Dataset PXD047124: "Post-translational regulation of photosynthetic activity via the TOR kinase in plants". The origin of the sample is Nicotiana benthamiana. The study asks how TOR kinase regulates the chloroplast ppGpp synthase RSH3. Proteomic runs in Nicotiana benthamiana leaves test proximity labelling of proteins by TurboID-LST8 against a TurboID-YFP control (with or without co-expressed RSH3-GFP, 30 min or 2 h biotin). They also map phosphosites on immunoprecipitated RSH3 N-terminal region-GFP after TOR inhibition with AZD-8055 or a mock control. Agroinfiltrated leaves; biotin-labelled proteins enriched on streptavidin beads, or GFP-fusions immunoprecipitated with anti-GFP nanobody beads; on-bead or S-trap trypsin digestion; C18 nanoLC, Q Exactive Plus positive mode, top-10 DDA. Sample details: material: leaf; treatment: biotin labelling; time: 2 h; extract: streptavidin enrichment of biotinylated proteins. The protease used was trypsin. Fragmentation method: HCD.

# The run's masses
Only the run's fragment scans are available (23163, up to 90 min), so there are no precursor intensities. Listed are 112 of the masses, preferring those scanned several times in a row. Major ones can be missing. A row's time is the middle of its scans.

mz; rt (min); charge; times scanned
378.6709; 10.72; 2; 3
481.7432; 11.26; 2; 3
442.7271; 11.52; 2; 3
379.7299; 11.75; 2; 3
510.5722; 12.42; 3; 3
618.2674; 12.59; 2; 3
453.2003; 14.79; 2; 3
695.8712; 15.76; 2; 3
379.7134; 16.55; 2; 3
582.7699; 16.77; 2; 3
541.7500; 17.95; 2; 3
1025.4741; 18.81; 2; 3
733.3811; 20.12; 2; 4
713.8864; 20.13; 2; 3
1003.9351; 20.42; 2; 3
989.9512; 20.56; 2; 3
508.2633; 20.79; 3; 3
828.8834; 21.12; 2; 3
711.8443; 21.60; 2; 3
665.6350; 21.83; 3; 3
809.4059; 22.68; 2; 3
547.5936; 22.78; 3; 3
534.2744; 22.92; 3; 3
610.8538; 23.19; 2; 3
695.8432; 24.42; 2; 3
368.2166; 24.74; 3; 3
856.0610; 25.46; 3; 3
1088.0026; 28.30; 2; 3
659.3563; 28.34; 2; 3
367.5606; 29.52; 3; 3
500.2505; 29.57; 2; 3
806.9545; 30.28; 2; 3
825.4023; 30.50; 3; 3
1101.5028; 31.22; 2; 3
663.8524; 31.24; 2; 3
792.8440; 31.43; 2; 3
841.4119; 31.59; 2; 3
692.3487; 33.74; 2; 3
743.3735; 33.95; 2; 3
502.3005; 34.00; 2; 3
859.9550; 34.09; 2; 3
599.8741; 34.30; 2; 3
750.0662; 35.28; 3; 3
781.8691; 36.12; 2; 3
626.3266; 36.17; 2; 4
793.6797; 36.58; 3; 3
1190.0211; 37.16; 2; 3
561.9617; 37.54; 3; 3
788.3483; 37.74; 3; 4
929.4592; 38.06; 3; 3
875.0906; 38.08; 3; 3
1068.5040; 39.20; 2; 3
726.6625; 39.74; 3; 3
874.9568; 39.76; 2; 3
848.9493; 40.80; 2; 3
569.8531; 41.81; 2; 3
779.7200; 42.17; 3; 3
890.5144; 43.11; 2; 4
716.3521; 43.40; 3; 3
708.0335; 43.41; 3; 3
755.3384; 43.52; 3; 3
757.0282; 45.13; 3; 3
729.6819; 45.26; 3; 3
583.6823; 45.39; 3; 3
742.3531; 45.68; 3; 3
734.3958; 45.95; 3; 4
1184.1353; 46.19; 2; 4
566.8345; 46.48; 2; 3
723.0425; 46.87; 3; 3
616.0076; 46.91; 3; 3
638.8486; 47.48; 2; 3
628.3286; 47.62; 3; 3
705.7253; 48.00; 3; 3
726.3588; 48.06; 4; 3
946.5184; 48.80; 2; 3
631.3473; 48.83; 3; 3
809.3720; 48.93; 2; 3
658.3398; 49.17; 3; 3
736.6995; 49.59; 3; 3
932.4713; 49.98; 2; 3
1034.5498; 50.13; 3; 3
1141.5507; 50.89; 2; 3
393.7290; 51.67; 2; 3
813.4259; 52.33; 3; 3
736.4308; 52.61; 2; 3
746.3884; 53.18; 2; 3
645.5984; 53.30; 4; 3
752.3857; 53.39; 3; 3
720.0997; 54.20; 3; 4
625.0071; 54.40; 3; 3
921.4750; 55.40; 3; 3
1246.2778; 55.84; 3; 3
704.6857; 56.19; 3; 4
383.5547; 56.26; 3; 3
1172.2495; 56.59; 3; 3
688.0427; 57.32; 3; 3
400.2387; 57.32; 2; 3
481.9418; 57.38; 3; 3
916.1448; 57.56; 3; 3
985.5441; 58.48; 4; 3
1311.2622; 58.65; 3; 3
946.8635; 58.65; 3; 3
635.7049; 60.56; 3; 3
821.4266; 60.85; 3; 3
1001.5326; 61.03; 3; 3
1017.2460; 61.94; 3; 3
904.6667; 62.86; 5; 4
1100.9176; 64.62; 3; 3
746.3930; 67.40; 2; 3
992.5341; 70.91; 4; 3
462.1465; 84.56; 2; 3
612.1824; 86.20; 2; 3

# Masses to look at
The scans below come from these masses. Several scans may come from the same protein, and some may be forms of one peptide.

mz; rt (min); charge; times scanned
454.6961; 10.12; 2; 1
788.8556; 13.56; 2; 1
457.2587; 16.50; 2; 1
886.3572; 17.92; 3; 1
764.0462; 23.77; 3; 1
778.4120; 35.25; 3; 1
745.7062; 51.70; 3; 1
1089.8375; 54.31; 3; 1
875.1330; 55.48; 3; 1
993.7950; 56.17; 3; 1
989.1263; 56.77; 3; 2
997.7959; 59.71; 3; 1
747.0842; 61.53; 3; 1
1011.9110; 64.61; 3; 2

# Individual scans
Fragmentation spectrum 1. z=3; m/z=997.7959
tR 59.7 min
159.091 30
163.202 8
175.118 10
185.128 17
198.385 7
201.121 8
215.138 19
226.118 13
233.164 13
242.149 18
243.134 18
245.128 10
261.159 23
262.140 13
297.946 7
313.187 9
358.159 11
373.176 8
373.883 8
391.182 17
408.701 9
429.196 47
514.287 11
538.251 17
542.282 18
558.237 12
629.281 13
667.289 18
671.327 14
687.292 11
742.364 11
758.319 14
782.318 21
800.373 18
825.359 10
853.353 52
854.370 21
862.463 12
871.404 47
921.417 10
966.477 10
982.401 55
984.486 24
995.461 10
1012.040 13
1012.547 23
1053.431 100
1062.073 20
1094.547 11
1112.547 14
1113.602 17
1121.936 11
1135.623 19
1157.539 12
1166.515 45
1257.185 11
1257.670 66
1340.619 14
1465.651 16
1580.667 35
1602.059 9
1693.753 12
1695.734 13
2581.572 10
Best hit: IEDAIEEAIQWLDGNQLAEADEFEDK
How sure: near certain, 99%
Source protein: a variant or close relative of HSP70 (HSP70, A0A1W5XFS7, Nicotiana benthamiana)
Peak assignments:
159.091,imm. W
185.128,int. AI
215.138,a2
242.149,int. IQ
243.134,b2
262.140,y2
313.187,int. AIQ
358.159,b3
373.176,y3-H2O
391.182,y3
429.196,b4
514.287,a5
538.251,y4
542.282,b5
667.289,y5
671.327,b6
782.318,y6
800.373,b7
853.353,y7
871.404,b8
966.477,b9-H2O
982.401,y8
984.486,b9
1053.431,y9
1094.547,b10-H2O
1112.547,b10
1166.515,y10
1465.651,y13
1580.667,y14
1693.753,y15

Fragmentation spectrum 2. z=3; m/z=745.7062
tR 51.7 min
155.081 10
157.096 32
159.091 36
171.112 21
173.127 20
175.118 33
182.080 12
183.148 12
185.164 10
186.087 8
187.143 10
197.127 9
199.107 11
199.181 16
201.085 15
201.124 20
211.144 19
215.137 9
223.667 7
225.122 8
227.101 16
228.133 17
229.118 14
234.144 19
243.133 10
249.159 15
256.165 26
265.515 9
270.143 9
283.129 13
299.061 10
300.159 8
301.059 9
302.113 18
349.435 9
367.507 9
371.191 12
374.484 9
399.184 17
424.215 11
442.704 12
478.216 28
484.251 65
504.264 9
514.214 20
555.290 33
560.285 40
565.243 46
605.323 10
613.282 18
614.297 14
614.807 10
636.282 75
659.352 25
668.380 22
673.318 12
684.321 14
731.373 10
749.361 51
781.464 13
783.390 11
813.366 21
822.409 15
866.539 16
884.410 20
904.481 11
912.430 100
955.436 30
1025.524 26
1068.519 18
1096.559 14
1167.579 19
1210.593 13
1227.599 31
Best hit: GVVPTAEDVAEAALYLASDESK
How sure: near certain, 99%
Source protein: Secoisolariciresinol dehydrogenase-like (LOC104219566, A0A1U7W1Q3, Nicotiana sylvestris)
Peak assignments:
157.096,b2
234.144,y2
256.165,b3
270.143,int. PTA
283.129,y5++
371.191,int. VAEA
399.184,int. PTAE
478.216,y4
504.264,y9-H2O++
514.214,int. PTAED
565.243,y5
613.282,int. PTAEDV
636.282,y6
749.361,y7
912.430,y8
1025.524,y9
1068.519,b11
1096.559,y10
1167.579,y11
1210.593,b13
Likely interfering peptide: GGLNVGAVLILPEGFELAPPDR [z=3] - y1 175.118, b3 228.133, y4 484.251, y5 555.290, y11 1227.599

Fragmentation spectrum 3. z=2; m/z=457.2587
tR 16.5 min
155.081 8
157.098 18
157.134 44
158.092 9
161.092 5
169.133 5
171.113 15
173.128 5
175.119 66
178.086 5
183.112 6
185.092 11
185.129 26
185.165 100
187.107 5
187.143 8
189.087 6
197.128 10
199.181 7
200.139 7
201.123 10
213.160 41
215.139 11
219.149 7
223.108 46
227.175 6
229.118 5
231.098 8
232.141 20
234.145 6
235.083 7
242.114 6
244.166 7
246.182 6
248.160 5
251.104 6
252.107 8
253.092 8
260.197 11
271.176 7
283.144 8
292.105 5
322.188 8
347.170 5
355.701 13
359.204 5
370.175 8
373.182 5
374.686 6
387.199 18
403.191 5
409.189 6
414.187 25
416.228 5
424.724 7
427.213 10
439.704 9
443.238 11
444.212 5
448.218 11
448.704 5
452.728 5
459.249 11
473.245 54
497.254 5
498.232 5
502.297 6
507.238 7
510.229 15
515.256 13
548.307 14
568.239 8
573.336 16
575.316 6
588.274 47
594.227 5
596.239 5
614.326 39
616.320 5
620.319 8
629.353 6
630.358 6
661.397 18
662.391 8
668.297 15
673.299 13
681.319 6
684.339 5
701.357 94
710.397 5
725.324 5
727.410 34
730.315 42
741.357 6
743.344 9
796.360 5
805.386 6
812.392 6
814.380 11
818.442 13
Best hit: VILDGGPSR
How sure: very likely, 90%
Other candidates: VLLDGGPSR (long shot, 5%)
Source protein: Uncharacterized protein LOC104238095 (LOC104238095, A0A1U7XIH5, Nicotiana sylvestris)
Peak assignments (top candidate):
158.092,y1-NH3
175.119,y1
185.165,a2
213.160,b2
242.114,int. GPS
359.204,y3
416.228,y4
473.245,y5
588.274,y6
701.357,y7
Likely interfering peptide: ETHEAIAIAM(ox)NR [z=3] - b2 231.098, y4 507.238, b5 568.239, y5 620.319, b6 681.319

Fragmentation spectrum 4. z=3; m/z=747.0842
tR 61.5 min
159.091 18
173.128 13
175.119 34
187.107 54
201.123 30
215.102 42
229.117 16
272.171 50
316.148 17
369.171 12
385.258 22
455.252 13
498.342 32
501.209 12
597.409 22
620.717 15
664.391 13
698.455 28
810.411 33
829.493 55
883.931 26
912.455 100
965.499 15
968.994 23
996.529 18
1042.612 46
Best hit: DVTPLSLGLETAGGVMTVLIPR
How sure: very likely, 90%
Source protein: HSP70 (HSP70, A0A1W5XFS7, Nicotiana benthamiana)
Peak assignments:
173.128,int. VT-CO
175.119,y1
187.107,a2
201.123,int. VT
215.102,b2
272.171,y2
316.148,b3
385.258,y3
498.342,y4
597.409,y5
698.455,y6
829.493,y7
1042.612,y10

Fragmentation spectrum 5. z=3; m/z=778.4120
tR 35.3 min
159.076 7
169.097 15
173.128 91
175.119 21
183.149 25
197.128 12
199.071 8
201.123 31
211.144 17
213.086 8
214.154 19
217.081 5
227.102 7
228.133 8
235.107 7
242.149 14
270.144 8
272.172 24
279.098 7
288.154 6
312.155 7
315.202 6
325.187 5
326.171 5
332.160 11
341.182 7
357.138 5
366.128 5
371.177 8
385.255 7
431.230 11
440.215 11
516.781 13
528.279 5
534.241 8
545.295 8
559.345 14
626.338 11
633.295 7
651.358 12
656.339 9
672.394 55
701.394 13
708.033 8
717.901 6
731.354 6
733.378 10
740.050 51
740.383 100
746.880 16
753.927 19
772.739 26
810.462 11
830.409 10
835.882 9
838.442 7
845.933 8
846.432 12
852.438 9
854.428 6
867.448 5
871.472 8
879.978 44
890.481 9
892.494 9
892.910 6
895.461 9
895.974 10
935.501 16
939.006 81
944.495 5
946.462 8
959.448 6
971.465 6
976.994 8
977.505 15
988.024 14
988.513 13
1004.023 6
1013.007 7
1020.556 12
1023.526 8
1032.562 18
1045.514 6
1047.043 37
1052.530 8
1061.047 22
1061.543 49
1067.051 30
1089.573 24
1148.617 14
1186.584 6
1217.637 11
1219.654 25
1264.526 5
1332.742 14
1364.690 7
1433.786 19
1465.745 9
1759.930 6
Best hit: no peptide assigned

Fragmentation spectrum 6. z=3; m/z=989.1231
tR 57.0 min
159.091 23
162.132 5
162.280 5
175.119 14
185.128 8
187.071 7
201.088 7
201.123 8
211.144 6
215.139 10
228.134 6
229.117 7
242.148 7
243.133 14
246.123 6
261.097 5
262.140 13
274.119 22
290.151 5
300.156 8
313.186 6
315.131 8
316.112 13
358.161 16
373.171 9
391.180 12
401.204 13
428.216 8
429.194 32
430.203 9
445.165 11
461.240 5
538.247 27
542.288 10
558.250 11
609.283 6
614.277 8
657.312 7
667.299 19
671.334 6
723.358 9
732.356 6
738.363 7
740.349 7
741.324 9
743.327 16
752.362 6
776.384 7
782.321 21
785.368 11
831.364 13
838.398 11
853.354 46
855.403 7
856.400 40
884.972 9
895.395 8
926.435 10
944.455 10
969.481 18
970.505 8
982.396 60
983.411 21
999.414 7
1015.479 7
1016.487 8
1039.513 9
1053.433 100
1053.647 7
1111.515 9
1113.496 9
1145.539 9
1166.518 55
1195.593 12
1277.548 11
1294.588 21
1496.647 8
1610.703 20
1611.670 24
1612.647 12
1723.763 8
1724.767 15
Best hit: IEDAIDQAISWLDSNQLAEADEFEDK
How sure: near certain, 99%
Source protein: a variant or close relative of HSP70 (HSP70, A0A1W5XFS7, Nicotiana benthamiana)
Peak assignments:
159.091,imm. W
185.128,int. AI
187.071,int. DA
201.088,int. AE
201.123,int. IS
215.139,a2
229.117,int. ID
242.148,int. QL
243.133,b2
246.123,int. SW-CO
262.140,y2
274.119,int. SW
300.156,int. DAI
313.186,int. QAI
315.131,int. DQA
316.112,int. EDA
358.161,b3
373.171,y3-H2O
391.180,y3
401.204,a4
428.216,int. AIDQ
429.194,b4
445.165,int. DSNQ
538.247,y4
542.288,b5
657.312,b6
667.299,y5
782.321,y6
785.368,b7
838.398,b8-H2O
853.354,y7
856.400,b8
969.481,b9
982.396,y8
1039.513,b10-NH3
1053.433,y9
1166.518,y10
1277.548,y11-NH3
1294.588,y11
1610.703,y14
1723.763,y15
1724.767,y15 iso1

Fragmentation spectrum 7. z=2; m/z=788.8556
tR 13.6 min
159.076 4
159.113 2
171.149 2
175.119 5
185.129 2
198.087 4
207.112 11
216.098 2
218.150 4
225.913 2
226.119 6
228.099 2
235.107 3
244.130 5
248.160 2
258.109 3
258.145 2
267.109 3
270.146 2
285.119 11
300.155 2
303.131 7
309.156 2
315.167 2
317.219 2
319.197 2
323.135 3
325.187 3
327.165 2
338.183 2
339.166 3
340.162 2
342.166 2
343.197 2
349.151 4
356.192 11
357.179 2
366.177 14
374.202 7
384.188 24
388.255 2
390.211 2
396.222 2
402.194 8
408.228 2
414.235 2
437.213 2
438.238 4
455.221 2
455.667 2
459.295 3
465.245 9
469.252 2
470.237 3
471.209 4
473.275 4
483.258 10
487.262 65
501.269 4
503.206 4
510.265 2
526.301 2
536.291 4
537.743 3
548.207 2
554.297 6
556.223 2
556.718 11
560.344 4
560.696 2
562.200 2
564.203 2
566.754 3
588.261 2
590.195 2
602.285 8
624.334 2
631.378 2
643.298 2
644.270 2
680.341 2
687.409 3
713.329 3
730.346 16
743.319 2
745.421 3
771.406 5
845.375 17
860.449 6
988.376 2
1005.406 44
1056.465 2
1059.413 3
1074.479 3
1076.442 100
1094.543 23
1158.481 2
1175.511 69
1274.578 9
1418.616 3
Best hit: GTGSVVAC(cam)DQDPNTR
How sure: near certain, 99%
Source protein: Photosystem I reaction center subunit IV A, chloroplastic (PSAEA, Q41228, Nicotiana sylvestris)
Peak assignments:
159.076,b2
175.119,y1
198.087,b3-H2O
216.098,b3
226.119,int. GSV-H2O
244.130,int. GSV
285.119,b4-H2O
303.131,b4
343.197,int. GSVV
374.202,a5
384.188,b5-H2O
390.211,y3
402.194,b5
469.252,y4-H2O
470.237,y4-NH3
473.275,a6
483.258,b6-H2O
487.262,y4
501.269,b6
503.206,y8++
554.297,b7-H2O
588.261,y10++
602.285,y5
730.346,y6
845.375,y7
988.376,y8-NH3
1005.406,y8
1059.413,y9-NH3
1076.442,y9
1158.481,y10-NH3
1175.511,y10
1274.578,y11

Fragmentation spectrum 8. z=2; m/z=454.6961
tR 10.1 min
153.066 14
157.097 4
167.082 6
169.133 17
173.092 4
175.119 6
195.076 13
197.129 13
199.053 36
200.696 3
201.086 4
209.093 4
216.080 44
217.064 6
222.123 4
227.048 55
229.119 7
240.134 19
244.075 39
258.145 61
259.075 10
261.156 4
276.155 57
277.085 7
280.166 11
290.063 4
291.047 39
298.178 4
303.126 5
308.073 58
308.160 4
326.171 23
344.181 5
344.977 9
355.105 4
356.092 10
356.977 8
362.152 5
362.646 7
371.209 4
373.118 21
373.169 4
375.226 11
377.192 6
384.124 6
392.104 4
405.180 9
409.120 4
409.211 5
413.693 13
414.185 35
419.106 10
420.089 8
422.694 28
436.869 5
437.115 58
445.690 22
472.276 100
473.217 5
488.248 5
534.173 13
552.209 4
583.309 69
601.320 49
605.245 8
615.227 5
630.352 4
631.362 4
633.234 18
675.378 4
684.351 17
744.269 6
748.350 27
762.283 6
Best hit: C(cam)M(ox)EPVEK
How sure: near certain, 99%
Source protein: HSP70 (HSP70, A0A1W5XFS7, Nicotiana benthamiana)
Peak assignments:
169.133,int. PV-CO
197.129,int. PV
229.119,int. VE
244.075,b2-CH4SO
258.145,y2-H2O
259.075,int. M(ox)E-H2O
276.155,y2
277.085,int. M(ox)E
290.063,b2-H2O
308.073,b2
308.160,int. EPV-H2O
326.171,int. EPV
373.118,b3-CH4SO
375.226,y3
409.120,a3
419.106,b3-H2O
422.694,precursor-CH4SO++
437.115,b3
445.690,precursor-H2O++
472.276,y4
534.173,b4
583.309,y5-H2O
601.320,y5
605.245,a5
615.227,b5-H2O
633.234,b5
684.351,y6-CH4SO
744.269,b6-H2O
748.350,y6
762.283,b6

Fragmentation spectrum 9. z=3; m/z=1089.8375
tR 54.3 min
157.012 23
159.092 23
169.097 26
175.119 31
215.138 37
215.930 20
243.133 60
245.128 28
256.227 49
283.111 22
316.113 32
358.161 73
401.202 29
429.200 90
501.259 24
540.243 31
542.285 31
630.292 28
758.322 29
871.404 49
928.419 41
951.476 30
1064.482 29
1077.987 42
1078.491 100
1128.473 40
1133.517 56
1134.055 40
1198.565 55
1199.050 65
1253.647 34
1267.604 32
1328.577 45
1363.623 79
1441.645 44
Best hit: IEDAIEEAIQ(deam)WLDGNQLAEADEFEDKM(ox)K
How sure: toss-up, 45%
Other candidates: IEDAIEEAIQWLDGNQLAEADEFEDKM(ox)K at M+1 (long shot, 30%); IEDAIEEAIQWLDGN(deam)QLAEADEFEDKM(ox)K (long shot, 10%)
Source protein: a variant or close relative of HSP70 (HSP70, A0A1W5XFS7, Nicotiana benthamiana)
Peak assignments (top candidate):
159.092,imm. W
215.138,a2
243.133,b2
316.113,int. EDA
358.161,b3
401.202,a4
429.200,b4
542.285,b5
871.404,b8
928.419,y16++
1077.987,y18++
1078.491,y18++ iso1
1128.473,y9
1133.517,y19-H2O++
1199.050,y20++
1328.577,y11
1363.623,y23++
1441.645,y12

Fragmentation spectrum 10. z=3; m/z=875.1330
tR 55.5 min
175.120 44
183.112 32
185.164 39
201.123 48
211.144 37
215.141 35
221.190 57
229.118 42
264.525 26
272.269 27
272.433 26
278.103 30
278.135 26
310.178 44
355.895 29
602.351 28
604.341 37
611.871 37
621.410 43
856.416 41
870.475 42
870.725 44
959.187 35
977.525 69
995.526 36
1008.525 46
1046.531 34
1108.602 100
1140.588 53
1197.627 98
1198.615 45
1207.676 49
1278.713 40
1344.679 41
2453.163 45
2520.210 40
Best hit: LPPPVLQFSEVAFGYTPENLIYK at M+1
How sure: very likely, 90%
Source protein: ABC transporter F family member 1 (LOC104236710, A0A1U7XA78, Nicotiana sylvestris)
Peak assignments:
211.144,b2
310.178,y2
977.525,y8
1108.602,b10
1140.588,y9
1197.627,y10
1207.676,b11
1278.713,b12
1344.679,y11

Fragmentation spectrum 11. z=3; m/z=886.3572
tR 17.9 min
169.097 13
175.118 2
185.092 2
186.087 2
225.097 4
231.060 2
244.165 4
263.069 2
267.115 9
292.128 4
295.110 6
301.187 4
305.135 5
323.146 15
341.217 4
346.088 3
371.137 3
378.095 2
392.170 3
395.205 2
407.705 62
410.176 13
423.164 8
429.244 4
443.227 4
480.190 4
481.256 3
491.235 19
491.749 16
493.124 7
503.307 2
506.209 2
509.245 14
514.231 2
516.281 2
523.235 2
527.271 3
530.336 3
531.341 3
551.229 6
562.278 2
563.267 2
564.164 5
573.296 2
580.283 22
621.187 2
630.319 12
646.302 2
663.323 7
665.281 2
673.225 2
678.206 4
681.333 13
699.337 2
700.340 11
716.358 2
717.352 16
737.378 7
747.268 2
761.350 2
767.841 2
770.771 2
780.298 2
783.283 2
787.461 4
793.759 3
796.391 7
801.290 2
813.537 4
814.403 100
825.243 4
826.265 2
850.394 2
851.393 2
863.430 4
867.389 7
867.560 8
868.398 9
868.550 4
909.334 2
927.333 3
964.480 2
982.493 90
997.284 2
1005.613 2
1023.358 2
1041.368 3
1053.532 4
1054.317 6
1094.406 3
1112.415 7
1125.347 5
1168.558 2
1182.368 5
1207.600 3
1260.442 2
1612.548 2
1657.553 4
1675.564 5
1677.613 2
Best hit: MYQGAGGDM(ox)GGAM(ox)DDDAPAPSGGSGAGPK
How sure: near certain, 99%
Source protein: HSP70 (HSP70, A0A1W5XFS7, Nicotiana benthamiana)
Peak assignments:
169.097,int. AP
185.092,int. PS
186.087,int. QG
231.060,int. DD
244.165,y2
263.069,int. DM(ox)
267.115,a2
292.128,int. YQ
295.110,b2
301.187,y3
346.088,int. DDD
378.095,int. M(ox)DD
407.705,y10++
423.164,b3
429.244,y5
443.227,y11++
480.190,b4
491.749,y12++
493.124,int. M(ox)DDD
516.281,y6
523.235,a5
527.271,y13++
551.229,b5
573.296,y7
630.319,y8
699.337,y9-H2O
717.352,y9
780.298,b8
796.391,y10-H2O
814.403,y10
909.334,b9-H2O
927.333,b9
964.480,y12-H2O
982.493,y12
1023.358,b11-H2O
1041.368,b11
1053.532,y13
1094.406,b12-H2O
1112.415,b12
1168.558,y14
1657.553,b17-H2O
1675.564,b17

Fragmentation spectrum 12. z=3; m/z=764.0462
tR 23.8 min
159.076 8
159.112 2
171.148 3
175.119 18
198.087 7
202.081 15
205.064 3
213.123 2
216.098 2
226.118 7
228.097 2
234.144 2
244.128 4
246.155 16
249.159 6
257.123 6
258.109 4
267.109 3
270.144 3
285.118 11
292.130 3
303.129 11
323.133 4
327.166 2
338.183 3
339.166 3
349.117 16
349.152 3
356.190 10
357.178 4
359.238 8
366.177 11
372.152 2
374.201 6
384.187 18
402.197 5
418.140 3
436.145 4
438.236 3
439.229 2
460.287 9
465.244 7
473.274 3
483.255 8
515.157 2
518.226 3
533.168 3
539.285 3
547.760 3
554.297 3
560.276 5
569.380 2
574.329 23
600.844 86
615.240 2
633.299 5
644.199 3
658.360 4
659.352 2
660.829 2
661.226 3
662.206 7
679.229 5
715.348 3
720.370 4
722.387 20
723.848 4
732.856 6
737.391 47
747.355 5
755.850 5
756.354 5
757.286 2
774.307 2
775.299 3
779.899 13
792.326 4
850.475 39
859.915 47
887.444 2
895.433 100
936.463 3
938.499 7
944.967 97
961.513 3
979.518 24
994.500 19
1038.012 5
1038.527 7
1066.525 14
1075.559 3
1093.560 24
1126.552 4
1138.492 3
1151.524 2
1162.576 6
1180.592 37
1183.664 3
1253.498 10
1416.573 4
Against scan 7, this peptide measures about 713.42 Da heavier. Recurring here: that scan's b2, b3, b4, b5 and y1. Moved by the same mass, divided by the ion's charge: that scan's y8++ to 859.915 (y14++ here), y10++ to 944.967 (y16++ here).
Best hit: GTGSVVAC(cam)DQDPNTRYPVVVR
How sure: near certain, 99%
Source protein: Photosystem I reaction center subunit IV A, chloroplastic (PSAEA, Q41228, Nicotiana sylvestris)
Peak assignments:
159.076,b2
175.119,y1
198.087,b3-H2O
216.098,b3
226.118,int. GSV-H2O
244.128,int. GSV
285.118,b4-H2O
303.129,b4
374.201,a5
384.187,b5-H2O
402.197,b5
483.255,b6-H2O
554.297,b7-H2O
569.380,y5
600.844,y10++
658.360,y11++
722.387,y12++
779.899,y13++
859.915,y14++
895.433,y15++
944.967,y16++
994.500,y17++
1038.012,y18++
1066.525,y19++
1183.664,y10-NH3
Likely interfering peptide: SGGM(ox)SNELYNTIAR [z=2] - b3 202.081, y2 246.155, b4 349.117, y3 359.238, b5 436.145, y4 460.287, y5 574.329, b7 679.229, y6 737.391, y7 850.475, y8 979.518, y9 1093.560, y10 1180.592

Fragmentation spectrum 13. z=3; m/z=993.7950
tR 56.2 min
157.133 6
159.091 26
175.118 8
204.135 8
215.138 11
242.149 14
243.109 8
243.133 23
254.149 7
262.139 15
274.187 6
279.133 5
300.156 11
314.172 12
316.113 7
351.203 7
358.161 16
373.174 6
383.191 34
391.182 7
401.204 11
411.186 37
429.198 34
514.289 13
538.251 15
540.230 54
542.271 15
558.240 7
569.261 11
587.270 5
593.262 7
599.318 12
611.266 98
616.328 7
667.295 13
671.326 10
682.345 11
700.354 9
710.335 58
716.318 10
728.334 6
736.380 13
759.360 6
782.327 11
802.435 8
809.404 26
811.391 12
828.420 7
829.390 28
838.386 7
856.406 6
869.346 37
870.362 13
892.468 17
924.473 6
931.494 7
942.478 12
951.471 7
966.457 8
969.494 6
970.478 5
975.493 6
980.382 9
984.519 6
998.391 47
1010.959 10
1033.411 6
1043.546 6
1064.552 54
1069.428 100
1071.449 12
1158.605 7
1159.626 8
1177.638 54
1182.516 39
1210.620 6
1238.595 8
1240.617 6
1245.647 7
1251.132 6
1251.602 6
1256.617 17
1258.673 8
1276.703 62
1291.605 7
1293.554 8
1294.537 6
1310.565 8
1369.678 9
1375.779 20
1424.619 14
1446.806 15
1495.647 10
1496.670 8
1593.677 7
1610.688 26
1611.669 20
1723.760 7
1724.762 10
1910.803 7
Best hit: IEDAIESAIQWLDANQLAESDEFEDK
How sure: near certain, 98%
Source protein: HSP70 (HSP70, A0A1W5XFS7, Nicotiana benthamiana)
Peak assignments:
159.091,imm. W
215.138,a2
242.149,int. IQ
243.109,int. NQ
243.133,b2
262.139,y2
300.156,int. DAI
314.172,int. AIE
316.113,int. EDA
358.161,b3
373.174,y3-H2O
391.182,y3
401.204,a4
411.186,b4-H2O
429.198,b4
538.251,y4
667.295,y5
671.326,b6
782.327,y6
811.391,b8-H2O
829.390,b8
869.346,y7
924.473,b9-H2O
942.478,b9
980.382,y8-H2O
998.391,y8
1069.428,y9
1182.516,y10
1238.595,b11-H2O
1256.617,b11
1293.554,y11-NH3
1310.565,y11
1369.678,b12
1424.619,y12
1495.647,y13
1593.677,y14-NH3
1610.688,y14
1723.760,y15
1724.762,y15 iso1

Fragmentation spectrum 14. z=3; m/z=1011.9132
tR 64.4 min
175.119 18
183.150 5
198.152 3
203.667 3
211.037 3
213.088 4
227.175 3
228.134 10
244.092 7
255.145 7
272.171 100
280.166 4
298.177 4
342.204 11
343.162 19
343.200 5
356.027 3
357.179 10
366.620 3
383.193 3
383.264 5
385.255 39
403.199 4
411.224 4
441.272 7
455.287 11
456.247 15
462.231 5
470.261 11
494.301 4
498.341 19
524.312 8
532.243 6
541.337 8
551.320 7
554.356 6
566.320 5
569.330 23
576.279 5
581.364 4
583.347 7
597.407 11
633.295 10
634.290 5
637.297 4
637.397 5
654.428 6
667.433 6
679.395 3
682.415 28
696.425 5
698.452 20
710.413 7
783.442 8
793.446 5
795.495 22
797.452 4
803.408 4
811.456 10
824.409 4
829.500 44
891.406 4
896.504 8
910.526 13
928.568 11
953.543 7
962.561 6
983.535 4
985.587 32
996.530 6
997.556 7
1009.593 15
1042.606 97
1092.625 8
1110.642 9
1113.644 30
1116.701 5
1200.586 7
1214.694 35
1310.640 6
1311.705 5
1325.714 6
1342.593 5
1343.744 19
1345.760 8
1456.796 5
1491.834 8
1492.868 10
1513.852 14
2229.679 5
Relative to scan 4, this peptide measures about 794.49 Da heavier. The peaks in common include scan 4's y1, y2, y3, y4, y5, y6, y7 and y10. Moved by the same mass: scan 4's b2 to 1009.593 (b9 here), b3 to 1110.642 (b10 here).
Best hit: VQDLLLLDVTPLSLGLETAGGVMTVLIPR
How sure: near certain, 99%
Source protein: HSP70 (HSP70, A0A1W5XFS7, Nicotiana benthamiana)
Peak assignments:
175.119,y1
227.175,int. LL
228.134,b2
244.092,int. QD
255.145,y2-NH3
272.171,y2
280.166,int. VTP-H2O
298.177,int. VTP
342.204,int. DLL
343.162,b3
357.179,int. QDL
385.255,y3
441.272,int. LLDV
455.287,int. DLLL
456.247,b4
470.261,int. QDLL
498.341,y4
541.337,a5
551.320,b5-H2O
569.330,b5
581.364,int. PLSLGL
597.407,y5
682.415,b6
698.452,y6
795.495,b7
829.500,y7
910.526,b8
928.568,y8
953.543,y19-H2O++
962.561,y19++
985.587,y9
1009.593,b9
1042.606,y10
1092.625,b10-H2O
1110.642,b10
1113.644,y11
1214.694,y12
1325.714,y13-H2O
1343.744,y13
1513.852,y15

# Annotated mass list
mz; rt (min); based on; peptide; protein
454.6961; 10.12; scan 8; C(cam)M(ox)EPVEK; HSP70
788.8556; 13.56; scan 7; GTGSVVAC(cam)DQDPNTR; PSAEA
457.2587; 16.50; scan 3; VILDGGPSR; Uncharacterized protein LOC104238095 (A0A1U7XIH5)
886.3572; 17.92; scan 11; MYQGAGGDM(ox)GGAM(ox)DDDAPAPSGGSGAGPK; HSP70
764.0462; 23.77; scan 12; GTGSVVAC(cam)DQDPNTRYPVVVR; PSAEA
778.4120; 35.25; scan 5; unknown; -
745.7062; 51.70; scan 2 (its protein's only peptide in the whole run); GVVPTAEDVAEAALYLASDESK; Secoisolariciresinol dehydrogenase-like (A0A1U7W1Q3) (rests on one peptide)
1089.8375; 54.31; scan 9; IEDAIEEAIQ(deam)WLDGNQLAEADEFEDKM(ox)K (uncertain); a variant or close relative of HSP70
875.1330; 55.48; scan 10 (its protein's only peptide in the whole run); LPPPVLQFSEVAFGYTPENLIYK at M+1; ABC transporter F family member 1 (A0A1U7XA78) (rests on one peptide)
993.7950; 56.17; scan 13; IEDAIESAIQWLDANQLAESDEFEDK; HSP70
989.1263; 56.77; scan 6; IEDAIDQAISWLDSNQLAEADEFEDK; a variant or close relative of HSP70
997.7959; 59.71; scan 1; IEDAIEEAIQWLDGNQLAEADEFEDK; a variant or close relative of HSP70
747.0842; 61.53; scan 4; DVTPLSLGLETAGGVMTVLIPR; HSP70
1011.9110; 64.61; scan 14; VQDLLLLDVTPLSLGLETAGGVMTVLIPR; HSP70

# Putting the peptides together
- Scans 1, 4, 6, 8, 9, 11, 13 and 14: 8 peptides of HSP70 (HSP70, A0A1W5XFS7, Nicotiana benthamiana) or of its close relatives.
- Scans 7 and 12: 2 peptides of Photosystem I reaction center subunit IV A, chloroplastic (PSAEA, Q41228, Nicotiana sylvestris). These scans cover residues 98-118 of its 141 residues.